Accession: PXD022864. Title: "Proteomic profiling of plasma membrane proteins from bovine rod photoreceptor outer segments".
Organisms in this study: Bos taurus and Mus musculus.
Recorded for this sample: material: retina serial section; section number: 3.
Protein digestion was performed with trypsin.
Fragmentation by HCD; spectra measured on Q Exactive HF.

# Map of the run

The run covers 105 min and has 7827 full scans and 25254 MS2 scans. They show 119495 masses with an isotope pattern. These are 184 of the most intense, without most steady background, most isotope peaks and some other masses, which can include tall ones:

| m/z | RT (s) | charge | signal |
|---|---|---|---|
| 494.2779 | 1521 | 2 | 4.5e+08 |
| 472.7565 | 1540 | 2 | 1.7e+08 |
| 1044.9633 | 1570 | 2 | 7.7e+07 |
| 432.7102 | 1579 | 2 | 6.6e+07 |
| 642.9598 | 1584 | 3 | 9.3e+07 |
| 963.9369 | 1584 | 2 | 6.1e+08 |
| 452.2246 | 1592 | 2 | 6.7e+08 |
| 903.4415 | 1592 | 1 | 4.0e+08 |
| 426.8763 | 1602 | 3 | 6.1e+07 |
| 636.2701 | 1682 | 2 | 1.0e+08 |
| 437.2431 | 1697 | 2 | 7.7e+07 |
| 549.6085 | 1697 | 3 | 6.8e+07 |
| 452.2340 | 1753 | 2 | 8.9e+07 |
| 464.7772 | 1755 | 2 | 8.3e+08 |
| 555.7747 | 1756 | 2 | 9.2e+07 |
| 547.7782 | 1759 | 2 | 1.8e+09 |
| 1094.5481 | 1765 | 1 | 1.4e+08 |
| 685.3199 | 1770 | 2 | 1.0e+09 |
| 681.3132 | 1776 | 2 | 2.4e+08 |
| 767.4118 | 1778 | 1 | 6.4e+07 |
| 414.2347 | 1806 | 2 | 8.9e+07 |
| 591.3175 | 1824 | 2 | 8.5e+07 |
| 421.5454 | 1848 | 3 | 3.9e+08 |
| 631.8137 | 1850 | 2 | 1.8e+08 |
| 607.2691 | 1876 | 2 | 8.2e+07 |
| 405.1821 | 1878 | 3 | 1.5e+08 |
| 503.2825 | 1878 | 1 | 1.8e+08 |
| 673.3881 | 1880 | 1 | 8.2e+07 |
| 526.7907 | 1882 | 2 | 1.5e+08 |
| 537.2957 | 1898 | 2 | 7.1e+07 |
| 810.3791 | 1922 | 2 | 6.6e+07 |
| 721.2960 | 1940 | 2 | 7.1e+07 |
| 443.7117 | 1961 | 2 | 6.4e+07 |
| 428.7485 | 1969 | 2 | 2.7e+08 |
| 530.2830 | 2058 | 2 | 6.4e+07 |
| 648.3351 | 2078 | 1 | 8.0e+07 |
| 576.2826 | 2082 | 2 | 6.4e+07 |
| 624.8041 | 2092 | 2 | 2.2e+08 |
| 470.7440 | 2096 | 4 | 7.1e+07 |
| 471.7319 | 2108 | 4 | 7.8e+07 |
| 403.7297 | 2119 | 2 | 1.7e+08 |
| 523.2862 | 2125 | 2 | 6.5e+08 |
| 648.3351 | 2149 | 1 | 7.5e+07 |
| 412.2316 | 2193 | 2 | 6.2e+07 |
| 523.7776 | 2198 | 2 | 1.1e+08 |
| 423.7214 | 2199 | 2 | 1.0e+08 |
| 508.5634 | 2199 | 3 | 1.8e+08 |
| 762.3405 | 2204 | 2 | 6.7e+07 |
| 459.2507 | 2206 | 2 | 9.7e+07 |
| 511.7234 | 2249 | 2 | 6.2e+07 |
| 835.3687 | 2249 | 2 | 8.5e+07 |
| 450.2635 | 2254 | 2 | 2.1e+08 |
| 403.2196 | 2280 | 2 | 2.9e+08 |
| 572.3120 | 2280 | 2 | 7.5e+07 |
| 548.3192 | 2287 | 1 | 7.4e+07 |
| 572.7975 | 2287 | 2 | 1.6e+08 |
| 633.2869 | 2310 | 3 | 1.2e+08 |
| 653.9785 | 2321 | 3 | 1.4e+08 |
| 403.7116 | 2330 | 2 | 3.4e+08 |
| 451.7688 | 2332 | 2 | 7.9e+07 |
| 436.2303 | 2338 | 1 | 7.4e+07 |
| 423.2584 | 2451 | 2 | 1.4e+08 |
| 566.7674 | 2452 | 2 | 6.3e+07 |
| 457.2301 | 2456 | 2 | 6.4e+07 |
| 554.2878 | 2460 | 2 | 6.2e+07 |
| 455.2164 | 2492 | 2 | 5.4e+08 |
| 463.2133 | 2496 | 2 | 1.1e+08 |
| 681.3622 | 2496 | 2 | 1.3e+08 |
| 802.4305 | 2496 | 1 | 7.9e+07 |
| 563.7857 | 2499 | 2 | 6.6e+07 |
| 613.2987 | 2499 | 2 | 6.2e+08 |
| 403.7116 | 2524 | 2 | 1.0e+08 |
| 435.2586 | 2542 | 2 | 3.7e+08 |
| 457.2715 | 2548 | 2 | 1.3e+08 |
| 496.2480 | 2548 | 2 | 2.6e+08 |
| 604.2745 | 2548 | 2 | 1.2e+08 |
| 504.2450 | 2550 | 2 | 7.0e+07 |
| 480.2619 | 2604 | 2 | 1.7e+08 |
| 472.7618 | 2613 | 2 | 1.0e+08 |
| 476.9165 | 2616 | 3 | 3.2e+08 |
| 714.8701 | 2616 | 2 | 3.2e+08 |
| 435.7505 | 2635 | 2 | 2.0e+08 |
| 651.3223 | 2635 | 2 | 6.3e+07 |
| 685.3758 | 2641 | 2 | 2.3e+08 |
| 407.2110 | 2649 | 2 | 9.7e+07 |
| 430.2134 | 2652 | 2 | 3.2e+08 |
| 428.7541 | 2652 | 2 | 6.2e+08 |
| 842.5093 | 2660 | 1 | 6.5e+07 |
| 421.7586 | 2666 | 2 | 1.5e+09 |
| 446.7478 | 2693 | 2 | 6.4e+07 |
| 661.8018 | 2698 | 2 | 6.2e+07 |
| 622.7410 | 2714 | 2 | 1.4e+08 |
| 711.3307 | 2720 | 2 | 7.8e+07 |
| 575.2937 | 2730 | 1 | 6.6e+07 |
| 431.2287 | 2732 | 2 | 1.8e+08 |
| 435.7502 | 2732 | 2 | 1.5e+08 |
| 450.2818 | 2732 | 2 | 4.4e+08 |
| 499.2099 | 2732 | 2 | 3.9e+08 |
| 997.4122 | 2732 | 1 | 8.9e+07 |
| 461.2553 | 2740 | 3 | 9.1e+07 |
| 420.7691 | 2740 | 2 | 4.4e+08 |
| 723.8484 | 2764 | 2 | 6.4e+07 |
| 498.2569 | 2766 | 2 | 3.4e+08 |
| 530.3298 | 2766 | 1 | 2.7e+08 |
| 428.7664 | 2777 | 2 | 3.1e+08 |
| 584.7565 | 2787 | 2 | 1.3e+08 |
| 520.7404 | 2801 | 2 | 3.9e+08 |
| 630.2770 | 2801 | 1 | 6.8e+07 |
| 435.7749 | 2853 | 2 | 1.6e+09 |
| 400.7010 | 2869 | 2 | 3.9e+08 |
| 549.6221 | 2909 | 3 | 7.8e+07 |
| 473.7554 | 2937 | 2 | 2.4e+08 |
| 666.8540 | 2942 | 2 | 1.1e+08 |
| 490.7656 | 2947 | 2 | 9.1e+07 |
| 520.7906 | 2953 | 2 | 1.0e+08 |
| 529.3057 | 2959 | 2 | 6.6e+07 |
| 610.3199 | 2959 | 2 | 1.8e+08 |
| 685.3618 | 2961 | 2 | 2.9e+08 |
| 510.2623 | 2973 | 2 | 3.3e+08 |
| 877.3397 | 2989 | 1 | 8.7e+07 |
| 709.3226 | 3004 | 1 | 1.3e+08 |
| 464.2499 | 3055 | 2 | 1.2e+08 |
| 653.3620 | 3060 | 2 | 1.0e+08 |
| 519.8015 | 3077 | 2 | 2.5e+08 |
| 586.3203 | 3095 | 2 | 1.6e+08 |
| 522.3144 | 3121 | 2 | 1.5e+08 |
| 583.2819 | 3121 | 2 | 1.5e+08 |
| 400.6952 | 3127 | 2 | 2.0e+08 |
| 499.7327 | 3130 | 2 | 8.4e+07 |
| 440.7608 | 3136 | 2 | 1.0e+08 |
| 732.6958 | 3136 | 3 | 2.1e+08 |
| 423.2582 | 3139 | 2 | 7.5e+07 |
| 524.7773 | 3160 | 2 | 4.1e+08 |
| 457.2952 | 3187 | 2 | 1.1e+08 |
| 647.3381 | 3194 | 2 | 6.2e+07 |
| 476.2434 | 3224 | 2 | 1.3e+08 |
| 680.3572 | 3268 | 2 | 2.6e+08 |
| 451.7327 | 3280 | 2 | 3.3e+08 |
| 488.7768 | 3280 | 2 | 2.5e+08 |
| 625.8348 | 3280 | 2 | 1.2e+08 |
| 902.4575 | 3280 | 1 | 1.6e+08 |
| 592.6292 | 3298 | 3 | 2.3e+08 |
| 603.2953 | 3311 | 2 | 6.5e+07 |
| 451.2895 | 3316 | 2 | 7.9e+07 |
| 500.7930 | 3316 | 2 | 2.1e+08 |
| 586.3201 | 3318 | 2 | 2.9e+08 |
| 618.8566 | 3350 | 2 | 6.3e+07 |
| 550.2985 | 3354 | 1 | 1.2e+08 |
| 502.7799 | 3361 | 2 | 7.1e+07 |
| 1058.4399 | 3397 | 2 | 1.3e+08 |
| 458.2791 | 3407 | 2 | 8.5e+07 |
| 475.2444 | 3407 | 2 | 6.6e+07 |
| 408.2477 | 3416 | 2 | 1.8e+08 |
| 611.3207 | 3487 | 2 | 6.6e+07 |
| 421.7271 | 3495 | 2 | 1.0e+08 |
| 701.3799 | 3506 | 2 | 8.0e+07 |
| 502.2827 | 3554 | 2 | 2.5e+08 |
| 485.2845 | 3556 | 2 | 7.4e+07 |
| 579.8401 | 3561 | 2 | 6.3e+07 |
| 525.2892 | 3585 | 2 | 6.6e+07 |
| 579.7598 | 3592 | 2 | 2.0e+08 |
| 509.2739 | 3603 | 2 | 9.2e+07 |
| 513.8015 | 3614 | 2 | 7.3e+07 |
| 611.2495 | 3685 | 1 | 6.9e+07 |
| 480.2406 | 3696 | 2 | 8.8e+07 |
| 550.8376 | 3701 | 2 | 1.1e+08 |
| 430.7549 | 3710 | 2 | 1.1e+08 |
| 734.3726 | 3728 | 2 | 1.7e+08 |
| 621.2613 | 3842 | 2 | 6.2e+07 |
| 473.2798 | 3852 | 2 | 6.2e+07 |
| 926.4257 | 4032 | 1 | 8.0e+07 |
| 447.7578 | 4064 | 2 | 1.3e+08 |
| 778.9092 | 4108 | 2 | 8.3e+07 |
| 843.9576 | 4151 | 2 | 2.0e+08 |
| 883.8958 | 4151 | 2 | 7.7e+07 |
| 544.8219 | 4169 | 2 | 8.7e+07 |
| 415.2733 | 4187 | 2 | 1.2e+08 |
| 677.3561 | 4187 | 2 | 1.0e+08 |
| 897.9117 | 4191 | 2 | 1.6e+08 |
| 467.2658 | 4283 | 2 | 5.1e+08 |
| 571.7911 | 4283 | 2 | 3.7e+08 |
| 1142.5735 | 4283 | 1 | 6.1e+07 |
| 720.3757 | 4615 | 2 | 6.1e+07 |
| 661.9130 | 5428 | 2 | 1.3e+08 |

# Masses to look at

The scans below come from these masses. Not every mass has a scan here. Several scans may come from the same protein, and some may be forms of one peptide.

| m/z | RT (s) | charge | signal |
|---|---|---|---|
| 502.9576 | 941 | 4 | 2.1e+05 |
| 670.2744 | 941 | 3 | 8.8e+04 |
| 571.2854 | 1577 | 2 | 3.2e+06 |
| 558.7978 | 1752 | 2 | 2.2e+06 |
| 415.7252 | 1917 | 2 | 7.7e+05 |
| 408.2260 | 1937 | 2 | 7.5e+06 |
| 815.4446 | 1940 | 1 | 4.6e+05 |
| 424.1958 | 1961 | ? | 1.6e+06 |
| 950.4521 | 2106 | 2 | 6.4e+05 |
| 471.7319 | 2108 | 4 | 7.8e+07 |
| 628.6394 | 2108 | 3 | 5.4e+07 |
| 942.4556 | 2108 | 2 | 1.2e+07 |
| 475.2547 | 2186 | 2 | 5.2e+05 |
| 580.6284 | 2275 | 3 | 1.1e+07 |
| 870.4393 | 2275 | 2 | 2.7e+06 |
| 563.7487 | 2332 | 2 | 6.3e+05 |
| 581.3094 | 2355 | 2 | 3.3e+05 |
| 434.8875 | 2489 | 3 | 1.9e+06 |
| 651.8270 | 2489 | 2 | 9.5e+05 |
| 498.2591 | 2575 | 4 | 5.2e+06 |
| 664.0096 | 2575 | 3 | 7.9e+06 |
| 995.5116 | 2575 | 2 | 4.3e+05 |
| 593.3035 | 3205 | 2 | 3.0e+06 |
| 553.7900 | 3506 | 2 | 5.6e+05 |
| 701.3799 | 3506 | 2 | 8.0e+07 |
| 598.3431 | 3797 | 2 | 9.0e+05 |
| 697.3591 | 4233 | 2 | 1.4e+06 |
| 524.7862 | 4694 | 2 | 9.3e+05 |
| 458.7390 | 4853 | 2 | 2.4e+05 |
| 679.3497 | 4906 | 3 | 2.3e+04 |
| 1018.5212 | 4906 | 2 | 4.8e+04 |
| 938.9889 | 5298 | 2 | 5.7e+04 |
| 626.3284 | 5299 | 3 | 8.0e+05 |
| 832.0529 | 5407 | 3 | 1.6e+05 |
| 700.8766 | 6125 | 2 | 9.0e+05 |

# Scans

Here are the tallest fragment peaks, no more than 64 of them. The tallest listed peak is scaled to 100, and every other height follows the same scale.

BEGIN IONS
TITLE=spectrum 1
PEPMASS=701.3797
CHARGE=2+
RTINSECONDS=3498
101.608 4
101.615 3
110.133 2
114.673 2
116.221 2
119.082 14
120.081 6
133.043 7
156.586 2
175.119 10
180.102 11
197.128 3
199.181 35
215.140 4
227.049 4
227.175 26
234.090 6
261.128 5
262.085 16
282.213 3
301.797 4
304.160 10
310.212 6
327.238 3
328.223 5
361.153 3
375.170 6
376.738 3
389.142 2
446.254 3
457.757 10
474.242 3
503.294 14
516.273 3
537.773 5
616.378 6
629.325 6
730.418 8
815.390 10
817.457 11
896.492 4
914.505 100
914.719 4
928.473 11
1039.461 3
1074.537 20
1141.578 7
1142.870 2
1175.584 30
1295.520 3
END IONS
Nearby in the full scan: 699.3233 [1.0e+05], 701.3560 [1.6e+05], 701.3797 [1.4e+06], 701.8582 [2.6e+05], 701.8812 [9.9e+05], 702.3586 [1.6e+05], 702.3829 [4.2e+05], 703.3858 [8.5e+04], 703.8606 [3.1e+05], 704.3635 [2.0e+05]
Likeliest peptide: TLLC[+57.0215]SEAVQKPR [0.60]
Fragment assignments: Imm-C(cam) = 133.043, y1 = 175.119, b2-H2O = 197.128, b2 = 215.140, b3-H2O = 310.212, b3 = 328.223, internal-LC[+57.0215]S = 361.153, y8 2+ = 457.757, internal-LLC[+57.0215]S = 474.242, y9 2+ = 537.773, y8-H2O = 896.492, y8 = 914.505, y9 = 1074.537

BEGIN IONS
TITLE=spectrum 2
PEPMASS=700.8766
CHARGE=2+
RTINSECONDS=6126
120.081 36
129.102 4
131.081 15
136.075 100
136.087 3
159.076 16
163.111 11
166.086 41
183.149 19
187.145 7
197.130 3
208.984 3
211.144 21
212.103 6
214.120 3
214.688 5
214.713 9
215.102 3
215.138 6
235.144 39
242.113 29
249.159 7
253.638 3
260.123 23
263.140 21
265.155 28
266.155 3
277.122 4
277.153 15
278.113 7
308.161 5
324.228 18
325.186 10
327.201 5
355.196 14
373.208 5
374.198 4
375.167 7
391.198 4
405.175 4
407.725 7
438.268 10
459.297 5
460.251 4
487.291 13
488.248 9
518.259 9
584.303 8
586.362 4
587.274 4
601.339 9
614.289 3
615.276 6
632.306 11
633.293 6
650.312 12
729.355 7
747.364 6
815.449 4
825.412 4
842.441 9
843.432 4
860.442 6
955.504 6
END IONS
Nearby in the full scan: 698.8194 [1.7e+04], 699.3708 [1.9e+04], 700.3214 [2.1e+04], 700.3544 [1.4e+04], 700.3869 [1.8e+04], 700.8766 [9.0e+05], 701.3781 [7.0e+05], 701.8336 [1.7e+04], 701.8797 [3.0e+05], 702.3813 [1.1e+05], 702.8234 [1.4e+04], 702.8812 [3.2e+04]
Likeliest peptide: SATIYNPIIYVF [0.99]
Fragment assignments: Imm-F = 120.081, a2 = 131.081, Imm-Y = 136.075, b2 = 159.076, y1 = 166.086, internal-PI-CO = 183.149, internal-TI-CO = 187.145, internal-TI-H2O = 197.130, internal-PI = 211.144, internal-NP = 212.103, internal-TI = 215.138, internal-YV-CO = 235.144, b3-H2O = 242.113, internal-IY-CO = 249.159, b3 = 260.123, internal-YV = 263.140, y2 = 265.155, internal-IY = 277.153, internal-YN = 278.113, internal-PII = 324.228, internal-NPI = 325.186, b4-H2O = 355.196, b4 = 373.208, internal-YNP = 375.167, internal-IYN = 391.198, internal-NPII = 438.268, internal-PIIY = 487.291, internal-IYNP = 488.248, b5-H2O = 518.259, internal-PIIYV = 586.362, b6-H2O = 632.306, b6-NH3 = 633.293, b6 = 650.312, b7-H2O = 729.355, b7 = 747.364, b8-H2O = 842.441, b8-NH3 = 843.432, b8 = 860.442

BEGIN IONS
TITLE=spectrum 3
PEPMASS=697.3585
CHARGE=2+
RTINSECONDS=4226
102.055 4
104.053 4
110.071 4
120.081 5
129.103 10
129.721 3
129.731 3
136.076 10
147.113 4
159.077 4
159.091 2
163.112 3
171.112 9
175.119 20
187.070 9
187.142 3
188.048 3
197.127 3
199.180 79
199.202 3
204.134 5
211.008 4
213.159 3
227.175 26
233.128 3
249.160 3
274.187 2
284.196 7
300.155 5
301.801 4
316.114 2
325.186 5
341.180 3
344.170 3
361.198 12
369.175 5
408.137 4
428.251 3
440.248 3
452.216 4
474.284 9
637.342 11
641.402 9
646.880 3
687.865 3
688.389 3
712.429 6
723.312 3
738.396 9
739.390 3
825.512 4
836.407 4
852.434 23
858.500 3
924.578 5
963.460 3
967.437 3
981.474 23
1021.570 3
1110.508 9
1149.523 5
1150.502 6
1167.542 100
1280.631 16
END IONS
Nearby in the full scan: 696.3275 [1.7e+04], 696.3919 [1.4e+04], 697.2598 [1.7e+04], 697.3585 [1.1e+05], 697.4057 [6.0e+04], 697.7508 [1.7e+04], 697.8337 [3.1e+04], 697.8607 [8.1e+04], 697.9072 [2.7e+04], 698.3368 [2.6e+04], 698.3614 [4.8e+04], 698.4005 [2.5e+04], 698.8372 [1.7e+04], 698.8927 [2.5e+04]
Likeliest peptide: ILGEENTYLWR [0.99]
Fragment assignments: Imm-E = 102.055, Imm-Y = 136.076, internal-GE-CO = 159.077, Imm-W = 159.091, internal-LG = 171.112, y1 = 175.119, internal-GE = 187.070, a2 = 199.180, b2 = 227.175, b3 = 284.196, internal-LGE = 300.155, internal-GEE = 316.114, y2-NH3 = 344.170, y2 = 361.198, y3 = 474.284, y4 = 637.342, y5 = 738.396, y6 = 852.434, y7-H2O = 963.460, y7 = 981.474, y8 = 1110.508, y9-H2O = 1149.523, y9-NH3 = 1150.502, y9 = 1167.542, y10 = 1280.631

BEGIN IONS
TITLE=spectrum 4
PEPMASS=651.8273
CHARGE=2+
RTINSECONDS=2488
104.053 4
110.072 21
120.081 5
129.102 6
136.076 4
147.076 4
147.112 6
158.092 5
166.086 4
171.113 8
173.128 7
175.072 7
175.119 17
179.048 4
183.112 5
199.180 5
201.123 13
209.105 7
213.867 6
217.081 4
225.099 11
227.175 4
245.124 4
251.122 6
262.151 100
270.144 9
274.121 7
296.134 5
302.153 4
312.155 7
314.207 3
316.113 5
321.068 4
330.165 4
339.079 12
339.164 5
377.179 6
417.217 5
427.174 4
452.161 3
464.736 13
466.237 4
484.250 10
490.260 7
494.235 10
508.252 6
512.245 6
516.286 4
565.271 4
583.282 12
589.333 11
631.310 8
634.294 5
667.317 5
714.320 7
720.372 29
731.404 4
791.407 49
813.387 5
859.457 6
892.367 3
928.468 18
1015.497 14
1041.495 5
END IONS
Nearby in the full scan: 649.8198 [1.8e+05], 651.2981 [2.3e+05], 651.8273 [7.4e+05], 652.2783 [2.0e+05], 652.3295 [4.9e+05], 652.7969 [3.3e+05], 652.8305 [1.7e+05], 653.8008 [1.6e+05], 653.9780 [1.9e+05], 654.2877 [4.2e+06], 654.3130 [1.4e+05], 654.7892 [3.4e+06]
Likeliest peptide: SSLSHAMVIDSR [0.99]
Fragment assignments: Imm-M = 104.053, Imm-H = 110.072, a2 = 147.076, y1-NH3 = 158.092, internal-SL-CO = 173.128, b2 = 175.072, y1 = 175.119, internal-SL-H2O = 183.112, internal-SL = 201.123, internal-HA = 209.105, internal-SH = 225.099, y2-NH3 = 245.124, y2 = 262.151, b3-H2O = 270.144, internal-SHA = 296.134, internal-AMV = 302.153, y3 = 377.179, internal-SHAM = 427.174, y8 2+ = 464.736, a5 = 484.250, y4 = 490.260, b5-H2O = 494.235, y9 2+ = 508.252, b5 = 512.245, b6-H2O = 565.271, b6 = 583.282, y5 = 589.333, b7 = 714.320, y6 = 720.372, y7 = 791.407, b8 = 813.387, y8 = 928.468, y9 = 1015.497, b10 = 1041.495

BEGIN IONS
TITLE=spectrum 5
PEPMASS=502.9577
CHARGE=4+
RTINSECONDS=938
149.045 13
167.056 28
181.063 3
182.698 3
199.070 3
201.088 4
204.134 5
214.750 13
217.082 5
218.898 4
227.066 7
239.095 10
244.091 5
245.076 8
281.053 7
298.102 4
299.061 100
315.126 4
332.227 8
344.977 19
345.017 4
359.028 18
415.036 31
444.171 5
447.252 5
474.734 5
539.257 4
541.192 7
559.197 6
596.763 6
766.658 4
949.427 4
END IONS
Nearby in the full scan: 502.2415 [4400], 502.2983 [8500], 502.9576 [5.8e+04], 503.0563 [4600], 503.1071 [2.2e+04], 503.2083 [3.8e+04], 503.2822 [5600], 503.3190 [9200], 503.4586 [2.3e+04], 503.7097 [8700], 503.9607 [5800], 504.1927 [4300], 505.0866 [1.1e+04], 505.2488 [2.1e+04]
Likeliest peptide: QDAEDEEDEEDEKDKGK [0.99]
Fragment assignments: y2 = 204.134, b2-NH3 = 227.066, b2 = 244.091, b3-NH3 = 298.102, b3 = 315.126, y3 = 332.227, b4 = 444.171, y4 = 447.252, y8 2+ = 474.734, y9 2+ = 539.257, b5-H2O = 541.192, b5 = 559.197, y10 2+ = 596.763

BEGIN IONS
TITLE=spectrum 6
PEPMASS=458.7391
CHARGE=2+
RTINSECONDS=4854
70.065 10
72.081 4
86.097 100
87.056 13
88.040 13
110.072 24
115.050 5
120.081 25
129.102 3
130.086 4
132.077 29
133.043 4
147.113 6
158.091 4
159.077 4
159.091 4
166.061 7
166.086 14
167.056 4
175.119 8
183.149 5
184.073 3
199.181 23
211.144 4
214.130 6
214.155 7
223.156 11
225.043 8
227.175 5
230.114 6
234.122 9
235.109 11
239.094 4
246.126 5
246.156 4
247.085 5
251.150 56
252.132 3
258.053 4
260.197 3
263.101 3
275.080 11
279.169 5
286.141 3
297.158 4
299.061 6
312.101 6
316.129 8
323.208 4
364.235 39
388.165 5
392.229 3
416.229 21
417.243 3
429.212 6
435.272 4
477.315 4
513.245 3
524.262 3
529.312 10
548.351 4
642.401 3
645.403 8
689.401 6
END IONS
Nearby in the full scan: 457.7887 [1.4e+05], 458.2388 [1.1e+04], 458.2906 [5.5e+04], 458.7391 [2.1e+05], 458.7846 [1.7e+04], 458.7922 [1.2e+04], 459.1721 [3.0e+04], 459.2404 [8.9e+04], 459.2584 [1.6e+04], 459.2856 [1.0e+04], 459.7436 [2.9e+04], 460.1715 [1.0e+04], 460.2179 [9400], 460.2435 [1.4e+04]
Likeliest peptide: NC[+57.0215]ILHLF [0.55]
Fragment assignments: Imm-L/I = 86.097, a1 = 87.056, Imm-H = 110.072, Imm-F = 120.081, Imm-C(cam) = 133.043, y1 = 166.086, a2 = 247.085, b2-NH3 = 258.053, b2 = 275.080, y2 = 279.169, internal-ILH = 364.235, b3 = 388.165, y3 = 416.229, internal-ILHL = 477.315, internal-C[+57.0215]ILH = 524.262, y4 = 529.312, y5 = 642.401

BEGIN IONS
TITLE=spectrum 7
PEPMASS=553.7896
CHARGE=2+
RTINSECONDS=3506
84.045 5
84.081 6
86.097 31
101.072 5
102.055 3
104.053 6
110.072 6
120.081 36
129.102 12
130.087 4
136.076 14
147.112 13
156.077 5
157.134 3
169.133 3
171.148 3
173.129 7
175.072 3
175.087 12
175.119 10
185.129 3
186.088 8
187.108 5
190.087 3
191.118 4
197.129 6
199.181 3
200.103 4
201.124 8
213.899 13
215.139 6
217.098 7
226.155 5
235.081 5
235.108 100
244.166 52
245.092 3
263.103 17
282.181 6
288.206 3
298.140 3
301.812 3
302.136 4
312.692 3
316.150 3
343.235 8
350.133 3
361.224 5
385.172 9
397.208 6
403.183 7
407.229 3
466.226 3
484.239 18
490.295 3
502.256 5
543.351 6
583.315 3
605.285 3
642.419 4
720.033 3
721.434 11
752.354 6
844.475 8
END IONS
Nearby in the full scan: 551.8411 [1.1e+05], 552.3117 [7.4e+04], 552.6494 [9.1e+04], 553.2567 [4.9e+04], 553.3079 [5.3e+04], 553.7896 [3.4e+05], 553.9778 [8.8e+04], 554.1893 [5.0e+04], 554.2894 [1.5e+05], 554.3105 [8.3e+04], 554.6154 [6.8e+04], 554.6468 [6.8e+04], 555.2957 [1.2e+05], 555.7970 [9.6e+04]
Likeliest peptide: DFSDVTVVPK [0.99]
Fragment assignments: Imm-K-NH3 = 84.081, Imm-F = 120.081, y1-H2O = 129.102, y1-NH3 = 130.087, y1 = 147.112, internal-VP-CO = 169.133, internal-VT-CO = 173.129, internal-VP = 197.129, internal-VT = 201.124, y2-H2O = 226.155, a2 = 235.108, y2 = 244.166, b2-H2O = 245.092, b2 = 263.103, internal-DVT-H2O = 298.140, internal-SDV = 302.136, internal-DVT = 316.150, y3 = 343.235, b3 = 350.133, internal-SDVT = 403.183, y5 = 543.351, y6 = 642.419, y8 = 844.475

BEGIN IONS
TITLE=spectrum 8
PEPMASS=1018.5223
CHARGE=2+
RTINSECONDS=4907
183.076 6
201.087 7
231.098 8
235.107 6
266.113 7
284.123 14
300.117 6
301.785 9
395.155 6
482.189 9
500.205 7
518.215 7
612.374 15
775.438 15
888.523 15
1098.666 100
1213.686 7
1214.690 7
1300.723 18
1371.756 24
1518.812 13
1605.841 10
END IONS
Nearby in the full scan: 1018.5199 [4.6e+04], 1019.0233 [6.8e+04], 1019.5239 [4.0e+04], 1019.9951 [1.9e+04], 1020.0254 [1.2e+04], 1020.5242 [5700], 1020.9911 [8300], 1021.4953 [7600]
Likeliest peptide: EATESFASDPILYRPVAVA [0.99]
Fragment assignments: b2-H2O = 183.076, b2 = 201.087, internal-TE = 231.098, internal-SF = 235.107, b3-H2O = 284.123, internal-SDP = 300.117, b5-H2O = 500.205, b5 = 518.215, y6 = 612.374, y7 = 775.438, y8 = 888.523, y10 = 1098.666, y11 = 1213.686, y11 isotope = 1214.690, y12 = 1300.723, y13 = 1371.756, y14 = 1518.812, y15 = 1605.841

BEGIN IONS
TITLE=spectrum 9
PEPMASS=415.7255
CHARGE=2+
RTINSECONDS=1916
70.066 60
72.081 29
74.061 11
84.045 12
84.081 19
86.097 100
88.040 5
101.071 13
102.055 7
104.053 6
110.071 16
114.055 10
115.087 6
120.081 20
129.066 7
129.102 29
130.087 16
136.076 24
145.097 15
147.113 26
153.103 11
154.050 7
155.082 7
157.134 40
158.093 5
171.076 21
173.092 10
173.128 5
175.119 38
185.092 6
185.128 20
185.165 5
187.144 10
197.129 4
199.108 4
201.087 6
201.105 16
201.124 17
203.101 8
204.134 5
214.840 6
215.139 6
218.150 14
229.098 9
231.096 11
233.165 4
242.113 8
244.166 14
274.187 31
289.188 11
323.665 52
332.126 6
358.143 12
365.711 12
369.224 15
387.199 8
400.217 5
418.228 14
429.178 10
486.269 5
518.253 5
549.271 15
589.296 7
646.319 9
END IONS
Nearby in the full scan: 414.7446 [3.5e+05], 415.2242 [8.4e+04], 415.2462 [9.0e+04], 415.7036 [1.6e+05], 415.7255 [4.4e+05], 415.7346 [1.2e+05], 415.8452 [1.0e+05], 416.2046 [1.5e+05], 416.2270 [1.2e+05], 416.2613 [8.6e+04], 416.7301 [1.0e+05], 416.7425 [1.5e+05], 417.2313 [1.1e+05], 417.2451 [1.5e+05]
Likeliest peptide: LAPMEAAK [0.99]
Fragment assignments: Imm-P = 70.066, Imm-E-H2O = 84.045, Imm-K-NH3 = 84.081, Imm-L/I = 86.097, Imm-E = 102.055, Imm-M = 104.053, y1-H2O = 129.102, y1-NH3 = 130.087, y1 = 147.113, a2 = 157.134, internal-EA-CO = 173.092, b2 = 185.128, internal-EA = 201.087, y4-NH3 2+ = 201.105, y2-NH3 = 201.124, y2 = 218.150, y3 = 289.188, y6 2+ = 323.665, internal-MEA = 332.126, internal-PME = 358.143, y4-H2O = 400.217, y4 = 418.228, internal-APME = 429.178, y5 = 549.271, y6 = 646.319

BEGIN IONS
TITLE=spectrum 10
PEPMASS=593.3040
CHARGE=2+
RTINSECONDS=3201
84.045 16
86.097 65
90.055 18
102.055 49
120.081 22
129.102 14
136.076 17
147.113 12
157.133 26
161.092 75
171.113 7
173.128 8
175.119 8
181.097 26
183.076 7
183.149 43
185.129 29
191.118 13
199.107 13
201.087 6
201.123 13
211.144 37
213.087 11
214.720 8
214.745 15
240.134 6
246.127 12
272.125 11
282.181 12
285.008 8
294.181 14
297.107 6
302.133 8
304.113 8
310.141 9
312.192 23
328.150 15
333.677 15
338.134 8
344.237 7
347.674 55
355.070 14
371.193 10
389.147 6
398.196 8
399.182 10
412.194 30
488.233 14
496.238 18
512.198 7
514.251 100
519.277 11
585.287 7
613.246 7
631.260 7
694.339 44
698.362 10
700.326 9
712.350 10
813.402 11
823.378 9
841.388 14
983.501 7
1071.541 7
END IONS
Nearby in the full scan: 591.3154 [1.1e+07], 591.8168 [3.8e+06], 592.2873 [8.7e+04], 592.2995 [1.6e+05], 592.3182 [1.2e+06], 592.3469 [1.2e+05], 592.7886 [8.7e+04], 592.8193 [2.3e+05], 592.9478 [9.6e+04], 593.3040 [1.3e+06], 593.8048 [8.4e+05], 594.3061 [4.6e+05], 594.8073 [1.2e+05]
Likeliest peptide: LAPITSDPTEAA [0.75]
Fragment assignments: Imm-E-H2O = 84.045, Imm-L/I = 86.097, y1 = 90.055, Imm-E = 102.055, a2 = 157.133, y2 = 161.092, b2 = 185.129, y3-H2O = 272.125, b3 = 282.181, internal-PIT-H2O = 294.181, internal-TEA = 302.133, internal-TSD = 304.113, internal-PTE-H2O = 310.141, internal-PIT = 312.192, internal-PTE = 328.150, y5 = 488.233, internal-PITSD = 514.251

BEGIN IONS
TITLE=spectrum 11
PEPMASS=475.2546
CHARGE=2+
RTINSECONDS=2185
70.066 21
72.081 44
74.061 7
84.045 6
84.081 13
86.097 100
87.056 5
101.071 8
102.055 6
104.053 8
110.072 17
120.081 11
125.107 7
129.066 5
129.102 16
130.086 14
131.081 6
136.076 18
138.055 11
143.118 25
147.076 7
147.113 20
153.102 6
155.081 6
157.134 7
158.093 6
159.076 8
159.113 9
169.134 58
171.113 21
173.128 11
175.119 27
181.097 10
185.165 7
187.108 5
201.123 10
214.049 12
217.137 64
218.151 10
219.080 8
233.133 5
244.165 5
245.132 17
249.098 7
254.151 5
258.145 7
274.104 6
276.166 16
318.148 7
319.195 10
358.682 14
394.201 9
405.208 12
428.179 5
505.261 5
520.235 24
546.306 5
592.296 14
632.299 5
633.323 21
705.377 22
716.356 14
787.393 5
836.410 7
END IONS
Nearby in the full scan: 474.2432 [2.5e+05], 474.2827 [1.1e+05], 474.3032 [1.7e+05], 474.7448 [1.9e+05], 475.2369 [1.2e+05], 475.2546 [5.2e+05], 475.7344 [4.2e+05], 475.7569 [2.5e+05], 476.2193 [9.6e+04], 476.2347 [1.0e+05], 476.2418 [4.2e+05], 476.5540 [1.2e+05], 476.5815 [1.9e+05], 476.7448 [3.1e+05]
Likeliest peptide: IMLSGETAK [0.99]
Fragment assignments: Imm-T = 74.061, Imm-E-H2O = 84.045, Imm-K-NH3 = 84.081, Imm-L/I = 86.097, Imm-E = 102.055, Imm-M = 104.053, y1-H2O = 129.102, y1-NH3 = 130.086, y1 = 147.113, y2-NH3 = 201.123, a2 = 217.137, y2 = 218.151, b2 = 245.132, internal-LSG = 258.145, internal-SGE = 274.104, y3 = 319.195, y5 = 505.261, y6 = 592.296, y7 = 705.377, y8 = 836.410

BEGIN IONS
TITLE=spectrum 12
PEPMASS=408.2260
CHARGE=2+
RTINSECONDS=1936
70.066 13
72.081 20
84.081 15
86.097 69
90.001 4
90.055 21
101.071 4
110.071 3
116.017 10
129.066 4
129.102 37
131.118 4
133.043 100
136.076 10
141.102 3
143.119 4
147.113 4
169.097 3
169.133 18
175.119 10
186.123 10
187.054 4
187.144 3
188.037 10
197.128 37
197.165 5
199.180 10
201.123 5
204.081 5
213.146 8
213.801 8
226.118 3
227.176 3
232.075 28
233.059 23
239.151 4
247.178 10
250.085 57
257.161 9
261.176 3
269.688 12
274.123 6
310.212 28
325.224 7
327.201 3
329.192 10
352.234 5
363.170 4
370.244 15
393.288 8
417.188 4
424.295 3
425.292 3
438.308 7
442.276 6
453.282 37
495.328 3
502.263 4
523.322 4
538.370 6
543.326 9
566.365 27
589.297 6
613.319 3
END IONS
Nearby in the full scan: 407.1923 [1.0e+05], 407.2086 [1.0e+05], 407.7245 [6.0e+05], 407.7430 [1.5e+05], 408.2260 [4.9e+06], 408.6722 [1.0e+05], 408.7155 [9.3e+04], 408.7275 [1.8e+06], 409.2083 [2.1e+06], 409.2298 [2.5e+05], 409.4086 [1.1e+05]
Likeliest peptide: AGKPVIC[+57.0215]A [0.95]
Fragment assignments: Imm-P = 70.066, Imm-V = 72.081, Imm-K-NH3 = 84.081, Imm-L/I = 86.097, y1 = 90.055, a2 = 101.071, b2 = 129.066, Imm-C(cam) = 133.043, b4-NH3 2+ = 169.097, y2-H2O = 232.075, b3-H2O = 239.151, y2 = 250.085, b3 = 257.161, internal-PVI = 310.212, internal-KPV = 325.224, y3 = 363.170, internal-KPVI = 438.308, b5 = 453.282, a6 = 538.370, b6 = 566.365

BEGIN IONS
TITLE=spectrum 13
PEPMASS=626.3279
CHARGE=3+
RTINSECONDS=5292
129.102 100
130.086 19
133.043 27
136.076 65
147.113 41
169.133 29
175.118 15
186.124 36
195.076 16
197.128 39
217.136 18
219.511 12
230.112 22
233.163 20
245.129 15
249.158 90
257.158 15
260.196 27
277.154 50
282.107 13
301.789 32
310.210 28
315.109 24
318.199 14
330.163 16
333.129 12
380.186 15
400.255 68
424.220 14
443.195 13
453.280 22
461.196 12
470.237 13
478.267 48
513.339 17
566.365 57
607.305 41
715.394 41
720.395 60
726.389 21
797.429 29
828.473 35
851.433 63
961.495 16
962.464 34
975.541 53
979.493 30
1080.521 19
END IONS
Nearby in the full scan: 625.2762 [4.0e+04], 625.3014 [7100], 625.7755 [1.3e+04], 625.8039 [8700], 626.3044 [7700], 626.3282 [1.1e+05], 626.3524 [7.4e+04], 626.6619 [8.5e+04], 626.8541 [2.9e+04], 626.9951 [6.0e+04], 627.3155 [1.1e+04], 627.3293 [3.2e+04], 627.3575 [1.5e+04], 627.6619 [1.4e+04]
Compared with scan 12, the neutral mass is about 1061.52 Da heavier. Shared peaks include that scan's b3, b5 and b6.
Likeliest peptide: AGKPVIC[+57.0215]ATQMLESMIK [0.99]
Fragment assignments: y1-H2O = 129.102, y1-NH3 = 130.086, Imm-C(cam) = 133.043, y1 = 147.113, b3 = 257.158, y2 = 260.196, internal-PVI = 310.210, internal-LES = 330.163, b5 = 453.280, y4 = 478.267, b6 = 566.365, y5 = 607.305, y6 = 720.395, b7 = 726.389, b8 = 797.429, y7 = 851.433, y8-H2O = 961.495, y8-NH3 = 962.464, y8 = 979.493, y9 = 1080.521

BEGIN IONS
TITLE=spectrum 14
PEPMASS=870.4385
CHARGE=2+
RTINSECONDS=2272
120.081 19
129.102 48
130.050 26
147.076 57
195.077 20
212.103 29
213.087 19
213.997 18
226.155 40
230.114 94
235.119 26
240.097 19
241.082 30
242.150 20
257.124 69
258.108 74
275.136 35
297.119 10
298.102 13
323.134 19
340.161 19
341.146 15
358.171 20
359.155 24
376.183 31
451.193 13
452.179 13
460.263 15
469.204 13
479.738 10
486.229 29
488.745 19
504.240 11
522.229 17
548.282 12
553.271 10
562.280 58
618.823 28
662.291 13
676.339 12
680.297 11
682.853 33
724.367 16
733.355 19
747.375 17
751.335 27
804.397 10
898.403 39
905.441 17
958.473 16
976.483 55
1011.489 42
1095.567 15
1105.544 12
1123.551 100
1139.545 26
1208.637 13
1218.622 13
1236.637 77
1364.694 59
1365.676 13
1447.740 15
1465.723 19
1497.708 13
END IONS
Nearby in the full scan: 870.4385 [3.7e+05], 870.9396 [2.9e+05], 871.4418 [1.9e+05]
Likeliest peptide: PKPHSEAGTAFIQTQQ [0.99]
Fragment assignments: Imm-F = 120.081, y1-NH3 = 130.050, y1 = 147.076, internal-QT-H2O = 212.103, b2 = 226.155, internal-QT = 230.114, internal-PH = 235.119, internal-IQ = 242.150, y2-H2O = 257.124, y2-NH3 = 258.108, y2 = 275.136, y3-H2O = 358.171, y3-NH3 = 359.155, y3 = 376.183, internal-PHSE = 451.193, b4 = 460.263, b10-H2O 2+ = 479.738, y4-H2O = 486.229, b10 2+ = 488.745, y4 = 504.240, internal-PHSEA = 522.229, b11-H2O 2+ = 553.271, b11 2+ = 562.280, b12 2+ = 618.823, b6 = 676.339, b13 2+ = 682.853, b14-H2O 2+ = 724.367, b7 = 747.375, b8 = 804.397, b9 = 905.441, b10-H2O = 958.473, b10 = 976.483, b11-H2O = 1105.544, b11 = 1123.551, a12 = 1208.637, b12-H2O = 1218.622, b12 = 1236.637, b13 = 1364.694, b14-H2O = 1447.740, y14-NH3 = 1497.708

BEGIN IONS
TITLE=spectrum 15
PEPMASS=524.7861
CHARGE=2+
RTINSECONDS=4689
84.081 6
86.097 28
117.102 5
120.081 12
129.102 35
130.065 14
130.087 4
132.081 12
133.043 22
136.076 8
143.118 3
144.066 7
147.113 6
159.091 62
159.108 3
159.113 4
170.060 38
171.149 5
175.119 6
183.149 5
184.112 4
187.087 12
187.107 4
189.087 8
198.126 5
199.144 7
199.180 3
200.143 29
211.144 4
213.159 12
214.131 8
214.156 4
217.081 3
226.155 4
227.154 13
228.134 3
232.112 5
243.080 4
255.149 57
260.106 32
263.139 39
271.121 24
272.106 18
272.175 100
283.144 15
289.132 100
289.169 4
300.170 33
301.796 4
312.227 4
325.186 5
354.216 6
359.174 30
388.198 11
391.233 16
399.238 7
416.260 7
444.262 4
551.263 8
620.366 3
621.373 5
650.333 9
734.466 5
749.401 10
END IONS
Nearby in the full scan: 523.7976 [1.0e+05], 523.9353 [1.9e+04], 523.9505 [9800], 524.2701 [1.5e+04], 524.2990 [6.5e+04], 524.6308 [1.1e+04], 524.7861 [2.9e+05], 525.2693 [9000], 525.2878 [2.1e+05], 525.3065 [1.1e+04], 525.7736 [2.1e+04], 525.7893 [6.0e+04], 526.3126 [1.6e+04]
Likeliest peptide: WLVVC[+57.0215]KPF [0.98]
Fragment assignments: Imm-K-NH3 = 84.081, Imm-L/I = 86.097, Imm-F = 120.081, Imm-C(cam) = 133.043, Imm-W = 159.091, y2 = 263.139, a2 = 272.175, b2 = 300.170, internal-LVV = 312.227, internal-VVC[+57.0215] = 359.174, internal-VC[+57.0215]K = 388.198, y3 = 391.233, b3 = 399.238, y4 = 551.263, y5 = 650.333, y6 = 749.401

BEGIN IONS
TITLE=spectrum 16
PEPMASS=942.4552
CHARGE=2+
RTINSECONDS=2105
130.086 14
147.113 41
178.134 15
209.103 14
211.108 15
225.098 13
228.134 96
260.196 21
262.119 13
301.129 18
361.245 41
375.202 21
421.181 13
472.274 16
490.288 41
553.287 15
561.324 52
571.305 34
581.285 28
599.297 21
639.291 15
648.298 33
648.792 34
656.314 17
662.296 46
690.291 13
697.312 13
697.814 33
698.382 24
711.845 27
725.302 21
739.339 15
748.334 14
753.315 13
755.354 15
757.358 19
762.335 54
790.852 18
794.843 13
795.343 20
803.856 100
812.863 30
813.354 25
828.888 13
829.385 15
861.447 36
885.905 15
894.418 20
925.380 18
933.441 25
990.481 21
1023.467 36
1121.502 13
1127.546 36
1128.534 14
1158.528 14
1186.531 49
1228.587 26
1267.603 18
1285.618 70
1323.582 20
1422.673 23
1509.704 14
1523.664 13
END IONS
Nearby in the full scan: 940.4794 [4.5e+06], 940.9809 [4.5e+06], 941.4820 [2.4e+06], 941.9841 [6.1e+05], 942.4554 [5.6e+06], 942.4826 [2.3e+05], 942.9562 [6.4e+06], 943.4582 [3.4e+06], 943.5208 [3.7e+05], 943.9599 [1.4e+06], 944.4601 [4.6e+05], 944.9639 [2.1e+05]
Likeliest peptide: LNFSHGTHEYHAETIK [0.99]
Fragment assignments: y1-NH3 = 130.086, y1 = 147.113, internal-HA = 209.103, b2-NH3 = 211.108, internal-SH = 225.098, b2 = 228.134, y2 = 260.196, internal-NF = 262.119, internal-YH = 301.129, y3 = 361.245, b3 = 375.202, y4-H2O = 472.274, y4 = 490.288, y5 = 561.324, b5-H2O = 581.285, b5 = 599.297, b6-NH3 = 639.291, b6 = 656.314, b11 2+ = 662.296, b12 2+ = 697.814, y6 = 698.382, y12 2+ = 711.845, y13 2+ = 755.354, b7 = 757.358, b13 2+ = 762.335, b14-H2O 2+ = 803.856, b14 2+ = 812.863, y14 2+ = 828.888, y14 2+ isotope = 829.385, y7 = 861.447, y15 2+ = 885.905, b8 = 894.418, precursor-H2O 2+ = 933.441, y8 = 990.481, b9 = 1023.467, y9 = 1127.546, a10 = 1158.528, b10 = 1186.531, y10 = 1228.587, y11-H2O = 1267.603, y11 = 1285.618, b11 = 1323.582, y12 = 1422.673, y13 = 1509.704, b13 = 1523.664

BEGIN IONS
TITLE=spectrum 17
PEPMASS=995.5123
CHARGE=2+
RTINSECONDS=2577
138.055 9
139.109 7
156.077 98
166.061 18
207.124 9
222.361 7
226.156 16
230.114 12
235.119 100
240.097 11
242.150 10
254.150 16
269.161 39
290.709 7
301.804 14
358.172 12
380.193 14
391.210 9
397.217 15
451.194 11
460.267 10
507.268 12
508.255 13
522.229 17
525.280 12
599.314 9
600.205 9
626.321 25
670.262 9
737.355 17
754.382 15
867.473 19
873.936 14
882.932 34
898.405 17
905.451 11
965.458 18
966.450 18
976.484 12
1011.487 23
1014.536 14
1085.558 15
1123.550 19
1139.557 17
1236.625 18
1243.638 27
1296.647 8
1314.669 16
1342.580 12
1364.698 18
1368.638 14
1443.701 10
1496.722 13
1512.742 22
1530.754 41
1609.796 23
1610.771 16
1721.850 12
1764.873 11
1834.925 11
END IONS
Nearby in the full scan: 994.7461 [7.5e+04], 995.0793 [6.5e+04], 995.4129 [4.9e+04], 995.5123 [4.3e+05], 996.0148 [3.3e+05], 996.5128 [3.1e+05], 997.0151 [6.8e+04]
Relative to scan 14, this peptide measures about 250.15 Da heavier. Recurring here: that scan's b2, b4, b9, b10, b11, b12 and b13. Moved by the same mass: that scan's y1 to 397.217 (y3 here), y2 to 525.280 (y4 here), y3 to 626.321 (y5 here), y4 to 754.382 (y6 here).
Likeliest peptide: PKPHSEAGTAFIQTQQLH [0.99]
Fragment assignments: y1 = 156.077, internal-PH-CO = 207.124, b2 = 226.156, internal-QT = 230.114, internal-PH = 235.119, internal-IQ = 242.150, y2 = 269.161, internal-QTQ = 358.172, y3-NH3 = 380.193, y3 = 397.217, internal-PHSE = 451.194, b4 = 460.267, y4-H2O = 507.268, y4-NH3 = 508.255, internal-PHSEA = 522.229, y4 = 525.280, y5 = 626.321, y6-NH3 = 737.355, y6 = 754.382, y7 = 867.473, y16-H2O 2+ = 873.936, y16 2+ = 882.932, b9 = 905.451, b10 = 976.484, y8 = 1014.536, y9 = 1085.558, b11 = 1123.550, b12 = 1236.625, y11 = 1243.638, y12-H2O = 1296.647, y12 = 1314.669, b13 = 1364.698, y13 = 1443.701, y14-H2O = 1512.742, y14 = 1530.754, b16 = 1721.850, y16 = 1764.873, b17 = 1834.925

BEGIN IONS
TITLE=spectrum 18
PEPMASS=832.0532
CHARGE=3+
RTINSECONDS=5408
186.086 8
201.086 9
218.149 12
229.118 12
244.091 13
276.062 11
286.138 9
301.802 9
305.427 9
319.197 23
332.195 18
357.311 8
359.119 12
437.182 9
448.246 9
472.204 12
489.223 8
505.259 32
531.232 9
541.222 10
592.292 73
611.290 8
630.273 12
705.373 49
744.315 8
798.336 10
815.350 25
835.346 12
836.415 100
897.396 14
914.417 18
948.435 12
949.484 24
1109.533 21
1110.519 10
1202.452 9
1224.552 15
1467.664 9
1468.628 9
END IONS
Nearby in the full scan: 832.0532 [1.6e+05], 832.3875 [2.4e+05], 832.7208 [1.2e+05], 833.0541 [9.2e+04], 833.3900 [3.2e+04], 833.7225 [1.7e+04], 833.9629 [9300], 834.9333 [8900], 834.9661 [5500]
Compared with scan 11, this peptide measures about 1544.64 Da heavier. The peaks in common include that scan's y2, y3, y5, y6, y7 and y8.
Likeliest peptide: AEGSDVANAVLDGADC[+57.0215]IMLSGETAK [0.99]
Fragment assignments: internal-AN = 186.086, b2 = 201.086, y2 = 218.149, internal-LD = 229.118, internal-DGA = 244.091, internal-DC[+57.0215] = 276.062, internal-DVA = 286.138, y3 = 319.197, internal-DGAD = 359.119, y4 = 448.246, y5 = 505.259, b6-H2O = 541.222, y6 = 592.292, b7 = 630.273, y7 = 705.373, b8 = 744.315, b9-NH3 = 798.336, b9 = 815.350, y8 = 836.415, b10-NH3 = 897.396, b10 = 914.417, y9 = 949.484, y10 = 1109.533, y22-NH3 2+ = 1110.519, y11 = 1224.552

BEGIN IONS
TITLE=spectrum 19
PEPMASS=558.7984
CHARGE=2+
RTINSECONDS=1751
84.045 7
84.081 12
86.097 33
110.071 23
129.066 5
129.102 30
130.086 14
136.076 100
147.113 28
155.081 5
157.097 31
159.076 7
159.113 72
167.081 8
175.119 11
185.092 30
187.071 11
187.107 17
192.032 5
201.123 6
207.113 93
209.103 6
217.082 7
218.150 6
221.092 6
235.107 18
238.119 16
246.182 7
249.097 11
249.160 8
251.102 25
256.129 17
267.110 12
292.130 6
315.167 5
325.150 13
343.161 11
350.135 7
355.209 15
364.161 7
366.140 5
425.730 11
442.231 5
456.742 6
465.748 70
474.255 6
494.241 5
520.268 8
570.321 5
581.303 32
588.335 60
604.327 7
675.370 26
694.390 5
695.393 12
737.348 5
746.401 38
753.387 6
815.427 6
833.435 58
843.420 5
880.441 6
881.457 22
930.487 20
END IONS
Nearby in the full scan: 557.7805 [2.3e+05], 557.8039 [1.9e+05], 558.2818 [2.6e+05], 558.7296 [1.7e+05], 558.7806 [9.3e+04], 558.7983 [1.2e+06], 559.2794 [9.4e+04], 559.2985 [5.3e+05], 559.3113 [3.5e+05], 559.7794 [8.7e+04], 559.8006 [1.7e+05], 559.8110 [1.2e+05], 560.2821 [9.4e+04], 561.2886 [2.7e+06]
Likeliest peptide: SVPSASPGTSVK [0.99]
Fragment assignments: Imm-K-NH3 = 84.081, y1-H2O = 129.102, y1-NH3 = 130.086, y1 = 147.113, a2 = 159.113, b2 = 187.107, internal-PSA-H2O = 238.119, y2 = 246.182, internal-PSA = 256.129, internal-PSAS = 343.161, b5 = 442.231, y10-H2O 2+ = 456.742, y10 2+ = 465.748, y5-NH3 = 474.255, y6-H2O = 570.321, y6 = 588.335, y7 = 675.370, y8 = 746.401, y9-H2O = 815.427, y9 = 833.435, y10 = 930.487

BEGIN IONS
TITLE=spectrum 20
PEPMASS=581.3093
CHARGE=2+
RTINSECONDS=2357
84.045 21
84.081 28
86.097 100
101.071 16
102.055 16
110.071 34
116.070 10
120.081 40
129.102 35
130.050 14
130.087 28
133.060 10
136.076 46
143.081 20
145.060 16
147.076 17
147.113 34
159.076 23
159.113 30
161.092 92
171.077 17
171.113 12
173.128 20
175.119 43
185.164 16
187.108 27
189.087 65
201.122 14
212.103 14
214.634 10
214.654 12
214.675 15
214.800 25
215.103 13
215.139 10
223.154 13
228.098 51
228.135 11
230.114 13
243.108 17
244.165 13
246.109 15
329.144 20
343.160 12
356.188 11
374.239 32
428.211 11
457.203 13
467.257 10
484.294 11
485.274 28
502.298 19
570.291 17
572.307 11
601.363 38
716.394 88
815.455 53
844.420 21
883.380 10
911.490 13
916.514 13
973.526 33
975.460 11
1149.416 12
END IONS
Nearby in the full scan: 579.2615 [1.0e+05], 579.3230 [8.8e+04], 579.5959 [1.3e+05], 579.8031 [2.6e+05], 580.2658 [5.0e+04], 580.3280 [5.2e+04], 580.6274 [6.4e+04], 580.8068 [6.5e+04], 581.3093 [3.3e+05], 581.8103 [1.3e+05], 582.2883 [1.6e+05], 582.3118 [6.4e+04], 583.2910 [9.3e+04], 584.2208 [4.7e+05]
Likeliest peptide: TSGTVDVQNLK [0.99]
Fragment assignments: Imm-Q-NH3 = 84.045, Imm-K-NH3 = 84.081, Imm-L/I = 86.097, Imm-Q = 101.071, y1-H2O = 129.102, y1-NH3 = 130.087, internal-SG = 145.060, y1 = 147.113, internal-GT = 159.076, a2 = 161.092, b2-H2O = 171.077, internal-TV-CO = 173.128, internal-VD-CO = 187.108, b2 = 189.087, internal-TV = 201.122, internal-VD = 215.103, b3-H2O = 228.098, internal-VQ = 228.135, internal-QN = 243.108, b3 = 246.109, b4-H2O = 329.144, internal-DVQ = 343.160, y3 = 374.239, b5-H2O = 428.211, internal-DVQN = 457.203, y4-NH3 = 485.274, y4 = 502.298, precursor-H2O 2+ = 572.307, y5 = 601.363, y6 = 716.394, y7 = 815.455, y8 = 916.514, y9 = 973.526

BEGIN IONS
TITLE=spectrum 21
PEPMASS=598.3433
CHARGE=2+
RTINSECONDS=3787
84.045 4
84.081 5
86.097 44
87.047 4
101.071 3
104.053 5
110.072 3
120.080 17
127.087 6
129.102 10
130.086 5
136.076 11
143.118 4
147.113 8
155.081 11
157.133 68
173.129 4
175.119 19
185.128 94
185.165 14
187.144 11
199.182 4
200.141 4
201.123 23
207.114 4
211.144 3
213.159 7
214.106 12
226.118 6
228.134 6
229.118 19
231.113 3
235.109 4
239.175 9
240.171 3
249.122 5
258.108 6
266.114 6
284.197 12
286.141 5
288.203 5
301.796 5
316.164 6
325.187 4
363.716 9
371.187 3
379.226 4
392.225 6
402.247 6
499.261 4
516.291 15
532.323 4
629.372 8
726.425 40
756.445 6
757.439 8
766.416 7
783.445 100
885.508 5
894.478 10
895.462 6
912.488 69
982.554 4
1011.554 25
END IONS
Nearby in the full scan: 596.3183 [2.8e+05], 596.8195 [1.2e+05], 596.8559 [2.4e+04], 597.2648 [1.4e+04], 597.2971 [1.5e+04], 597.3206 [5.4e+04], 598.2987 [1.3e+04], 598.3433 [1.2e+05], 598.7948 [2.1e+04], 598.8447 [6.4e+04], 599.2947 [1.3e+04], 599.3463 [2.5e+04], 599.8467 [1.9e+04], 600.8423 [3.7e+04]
Likeliest peptide: ALVEGPLNNLR [0.99]
Fragment assignments: Imm-E-H2O = 84.045, Imm-L/I = 86.097, internal-GP-CO = 127.087, internal-GP = 155.081, a2 = 157.133, y1 = 175.119, b2 = 185.128, internal-LV-CO = 185.165, internal-LN-CO = 200.141, internal-VE-CO = 201.123, internal-PL = 211.144, internal-LV = 213.159, internal-LN = 228.134, internal-VE = 229.118, b3 = 284.197, internal-VEG = 286.141, y2 = 288.203, internal-PLN = 325.187, y6 2+ = 363.716, y7 2+ = 392.225, y3 = 402.247, y4-NH3 = 499.261, y4 = 516.291, y5 = 629.372, y6 = 726.425, y7-NH3 = 766.416, y7 = 783.445, y8-H2O = 894.478, y8-NH3 = 895.462, y8 = 912.488, y9 = 1011.554

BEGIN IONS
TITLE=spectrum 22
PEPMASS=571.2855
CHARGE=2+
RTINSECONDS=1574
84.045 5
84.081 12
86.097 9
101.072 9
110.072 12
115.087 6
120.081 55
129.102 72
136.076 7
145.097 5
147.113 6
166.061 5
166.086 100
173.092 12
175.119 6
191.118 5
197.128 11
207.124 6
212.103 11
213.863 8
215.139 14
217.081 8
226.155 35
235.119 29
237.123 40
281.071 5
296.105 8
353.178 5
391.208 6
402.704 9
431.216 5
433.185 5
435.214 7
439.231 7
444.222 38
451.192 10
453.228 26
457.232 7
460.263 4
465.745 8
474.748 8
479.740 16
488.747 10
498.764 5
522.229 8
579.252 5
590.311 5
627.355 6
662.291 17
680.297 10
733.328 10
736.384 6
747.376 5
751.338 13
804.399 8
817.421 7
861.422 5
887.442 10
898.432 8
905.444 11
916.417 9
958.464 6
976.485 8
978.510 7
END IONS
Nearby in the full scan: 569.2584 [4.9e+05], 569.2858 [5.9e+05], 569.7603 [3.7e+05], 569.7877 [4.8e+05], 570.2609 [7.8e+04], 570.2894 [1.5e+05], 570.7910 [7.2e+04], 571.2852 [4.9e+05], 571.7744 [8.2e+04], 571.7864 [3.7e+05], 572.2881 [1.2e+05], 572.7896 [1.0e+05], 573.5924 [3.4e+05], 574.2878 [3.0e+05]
Against scan 14, the neutral mass is about 598.31 Da lighter. Recurring here: that scan's b2, b4, b7, b8, b9, b10 and b10 2+.
Likeliest peptide: PKPHSEAGTAF [0.99]
Fragment assignments: Imm-E-H2O = 84.045, Imm-K-NH3 = 84.081, Imm-H = 110.072, Imm-F = 120.081, internal-TA-CO = 145.097, y1 = 166.086, internal-TA = 173.092, internal-PH-CO = 207.124, internal-SE = 217.081, b2 = 226.155, internal-PH = 235.119, y2 = 237.123, b8 2+ = 402.704, b9-H2O 2+ = 444.222, internal-PHSE = 451.192, b9 2+ = 453.228, b4 = 460.263, b10-H2O 2+ = 479.740, b10 2+ = 488.747, internal-PHSEA = 522.229, internal-PHSEAG = 579.252, b7 = 747.376, b8 = 804.399, b9-H2O = 887.442, b9 = 905.444, y9 = 916.417, b10 = 976.485

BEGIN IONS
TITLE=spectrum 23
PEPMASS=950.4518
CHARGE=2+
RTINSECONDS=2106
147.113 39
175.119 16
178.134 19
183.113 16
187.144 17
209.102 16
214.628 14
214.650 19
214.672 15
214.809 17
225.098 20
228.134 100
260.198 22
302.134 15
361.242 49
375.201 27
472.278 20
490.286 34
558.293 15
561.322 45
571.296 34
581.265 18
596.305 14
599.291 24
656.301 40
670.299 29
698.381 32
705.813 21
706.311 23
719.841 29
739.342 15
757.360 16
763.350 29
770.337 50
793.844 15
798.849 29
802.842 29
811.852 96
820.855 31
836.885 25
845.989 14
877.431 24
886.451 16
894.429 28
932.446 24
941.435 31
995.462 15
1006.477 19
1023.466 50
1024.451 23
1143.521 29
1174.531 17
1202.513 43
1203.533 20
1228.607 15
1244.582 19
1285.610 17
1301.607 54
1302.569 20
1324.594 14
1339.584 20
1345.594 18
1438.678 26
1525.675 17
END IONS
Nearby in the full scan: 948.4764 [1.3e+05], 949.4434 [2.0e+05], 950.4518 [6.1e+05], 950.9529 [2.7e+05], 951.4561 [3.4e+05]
Likeliest peptide: unassigned

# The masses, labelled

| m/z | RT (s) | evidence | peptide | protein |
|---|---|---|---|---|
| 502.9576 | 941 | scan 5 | QDAEDEEDEEDEKDKGK | Nudc |
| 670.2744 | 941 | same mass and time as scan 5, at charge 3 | QDAEDEEDEEDEKDKGK | Nudc |
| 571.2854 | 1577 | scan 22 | PKPHSEAGTAF | Pkm |
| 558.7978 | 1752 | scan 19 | SVPSASPGTSVK | Dync1li2 |
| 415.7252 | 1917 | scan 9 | LAPMEAAK | Slc25a3 |
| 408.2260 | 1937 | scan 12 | AGKPVIC[+57.0215]A | Pkm |
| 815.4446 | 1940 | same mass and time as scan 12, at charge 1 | AGKPVIC[+57.0215]A | Pkm |
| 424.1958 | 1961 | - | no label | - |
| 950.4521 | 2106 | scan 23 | no label | - |
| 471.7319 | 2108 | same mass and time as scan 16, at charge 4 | LNFSHGTHEYHAETIK | Pkm |
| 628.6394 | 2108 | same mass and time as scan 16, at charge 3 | LNFSHGTHEYHAETIK | Pkm |
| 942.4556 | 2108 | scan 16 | LNFSHGTHEYHAETIK | Pkm |
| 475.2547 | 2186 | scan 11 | IMLSGETAK | Pkm (or a close relative) |
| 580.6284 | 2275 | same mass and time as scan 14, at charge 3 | PKPHSEAGTAFIQTQQ | Pkm |
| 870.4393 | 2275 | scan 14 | PKPHSEAGTAFIQTQQ | Pkm |
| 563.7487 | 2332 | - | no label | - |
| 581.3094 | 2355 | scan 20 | TSGTVDVQNLK | Dync2i1 |
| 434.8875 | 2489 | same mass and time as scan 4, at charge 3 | SSLSHAMVIDSR | Samm50 |
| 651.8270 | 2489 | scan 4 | SSLSHAMVIDSR | Samm50 |
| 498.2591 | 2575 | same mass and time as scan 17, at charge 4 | PKPHSEAGTAFIQTQQLH | Pkm |
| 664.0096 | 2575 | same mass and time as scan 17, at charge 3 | PKPHSEAGTAFIQTQQLH | Pkm |
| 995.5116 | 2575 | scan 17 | PKPHSEAGTAFIQTQQLH | Pkm |
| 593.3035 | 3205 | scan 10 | LAPITSDPTEAA (uncertain) | Pkm, if the peptide is right |
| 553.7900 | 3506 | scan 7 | DFSDVTVVPK | Dync2i1 |
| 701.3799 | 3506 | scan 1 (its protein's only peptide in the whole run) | TLLC[+57.0215]SEAVQKPR (uncertain) | Uncharacterized protein (Q3U0H0), if the peptide is right (rests on one peptide) |
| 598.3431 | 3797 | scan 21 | ALVEGPLNNLR | Upf1 |
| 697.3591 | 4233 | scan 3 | ILGEENTYLWR | Slc25a3 |
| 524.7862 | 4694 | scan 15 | WLVVC[+57.0215]KPF | Opn1mw |
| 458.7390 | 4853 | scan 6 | NC[+57.0215]ILHLF (uncertain) | Opn1mw, if the peptide is right |
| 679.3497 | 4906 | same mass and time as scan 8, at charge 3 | EATESFASDPILYRPVAVA | Pkm |
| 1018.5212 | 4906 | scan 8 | EATESFASDPILYRPVAVA | Pkm |
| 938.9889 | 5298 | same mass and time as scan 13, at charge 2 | AGKPVIC[+57.0215]ATQMLESMIK | Pkm |
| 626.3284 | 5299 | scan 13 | AGKPVIC[+57.0215]ATQMLESMIK | Pkm |
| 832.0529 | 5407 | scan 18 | AEGSDVANAVLDGADC[+57.0215]IMLSGETAK | Pkm |
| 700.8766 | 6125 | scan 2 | SATIYNPIIYVF | Opn1mw (or a close relative) |

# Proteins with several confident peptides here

- Scans 2 and 15: 2 peptides of Medium-wave-sensitive opsin 1 (Opn1mw, O35599). These scans cover residues 147-154 and 308-319 of its 359 residues. 1 of the peptides could also come from a close relative. Scan 6 may belong here too.
- Scans 3 and 9: 2 peptides of Solute carrier family 25 member 3 (Slc25a3, Q8VEM8). These scans cover residues 146-156 and 175-182 of its 357 residues.
- Scans 7 and 20: 2 peptides of Cytoplasmic dynein 2 intermediate chain 1 (Dync2i1, Q8C761). These scans cover residues 516-525 and 969-979 of its 999 residues.
- Scans 8, 11, 12, 13, 14, 16, 17, 18 and 22: 9 peptides of Pyruvate kinase PKM (Pkm, P52480). These scans cover residues 2-19, 74-89, 93-111, 320-336 and 343-367 of its 531 residues. 1 of the peptides could also come from a close relative. Scan 10 may belong here too.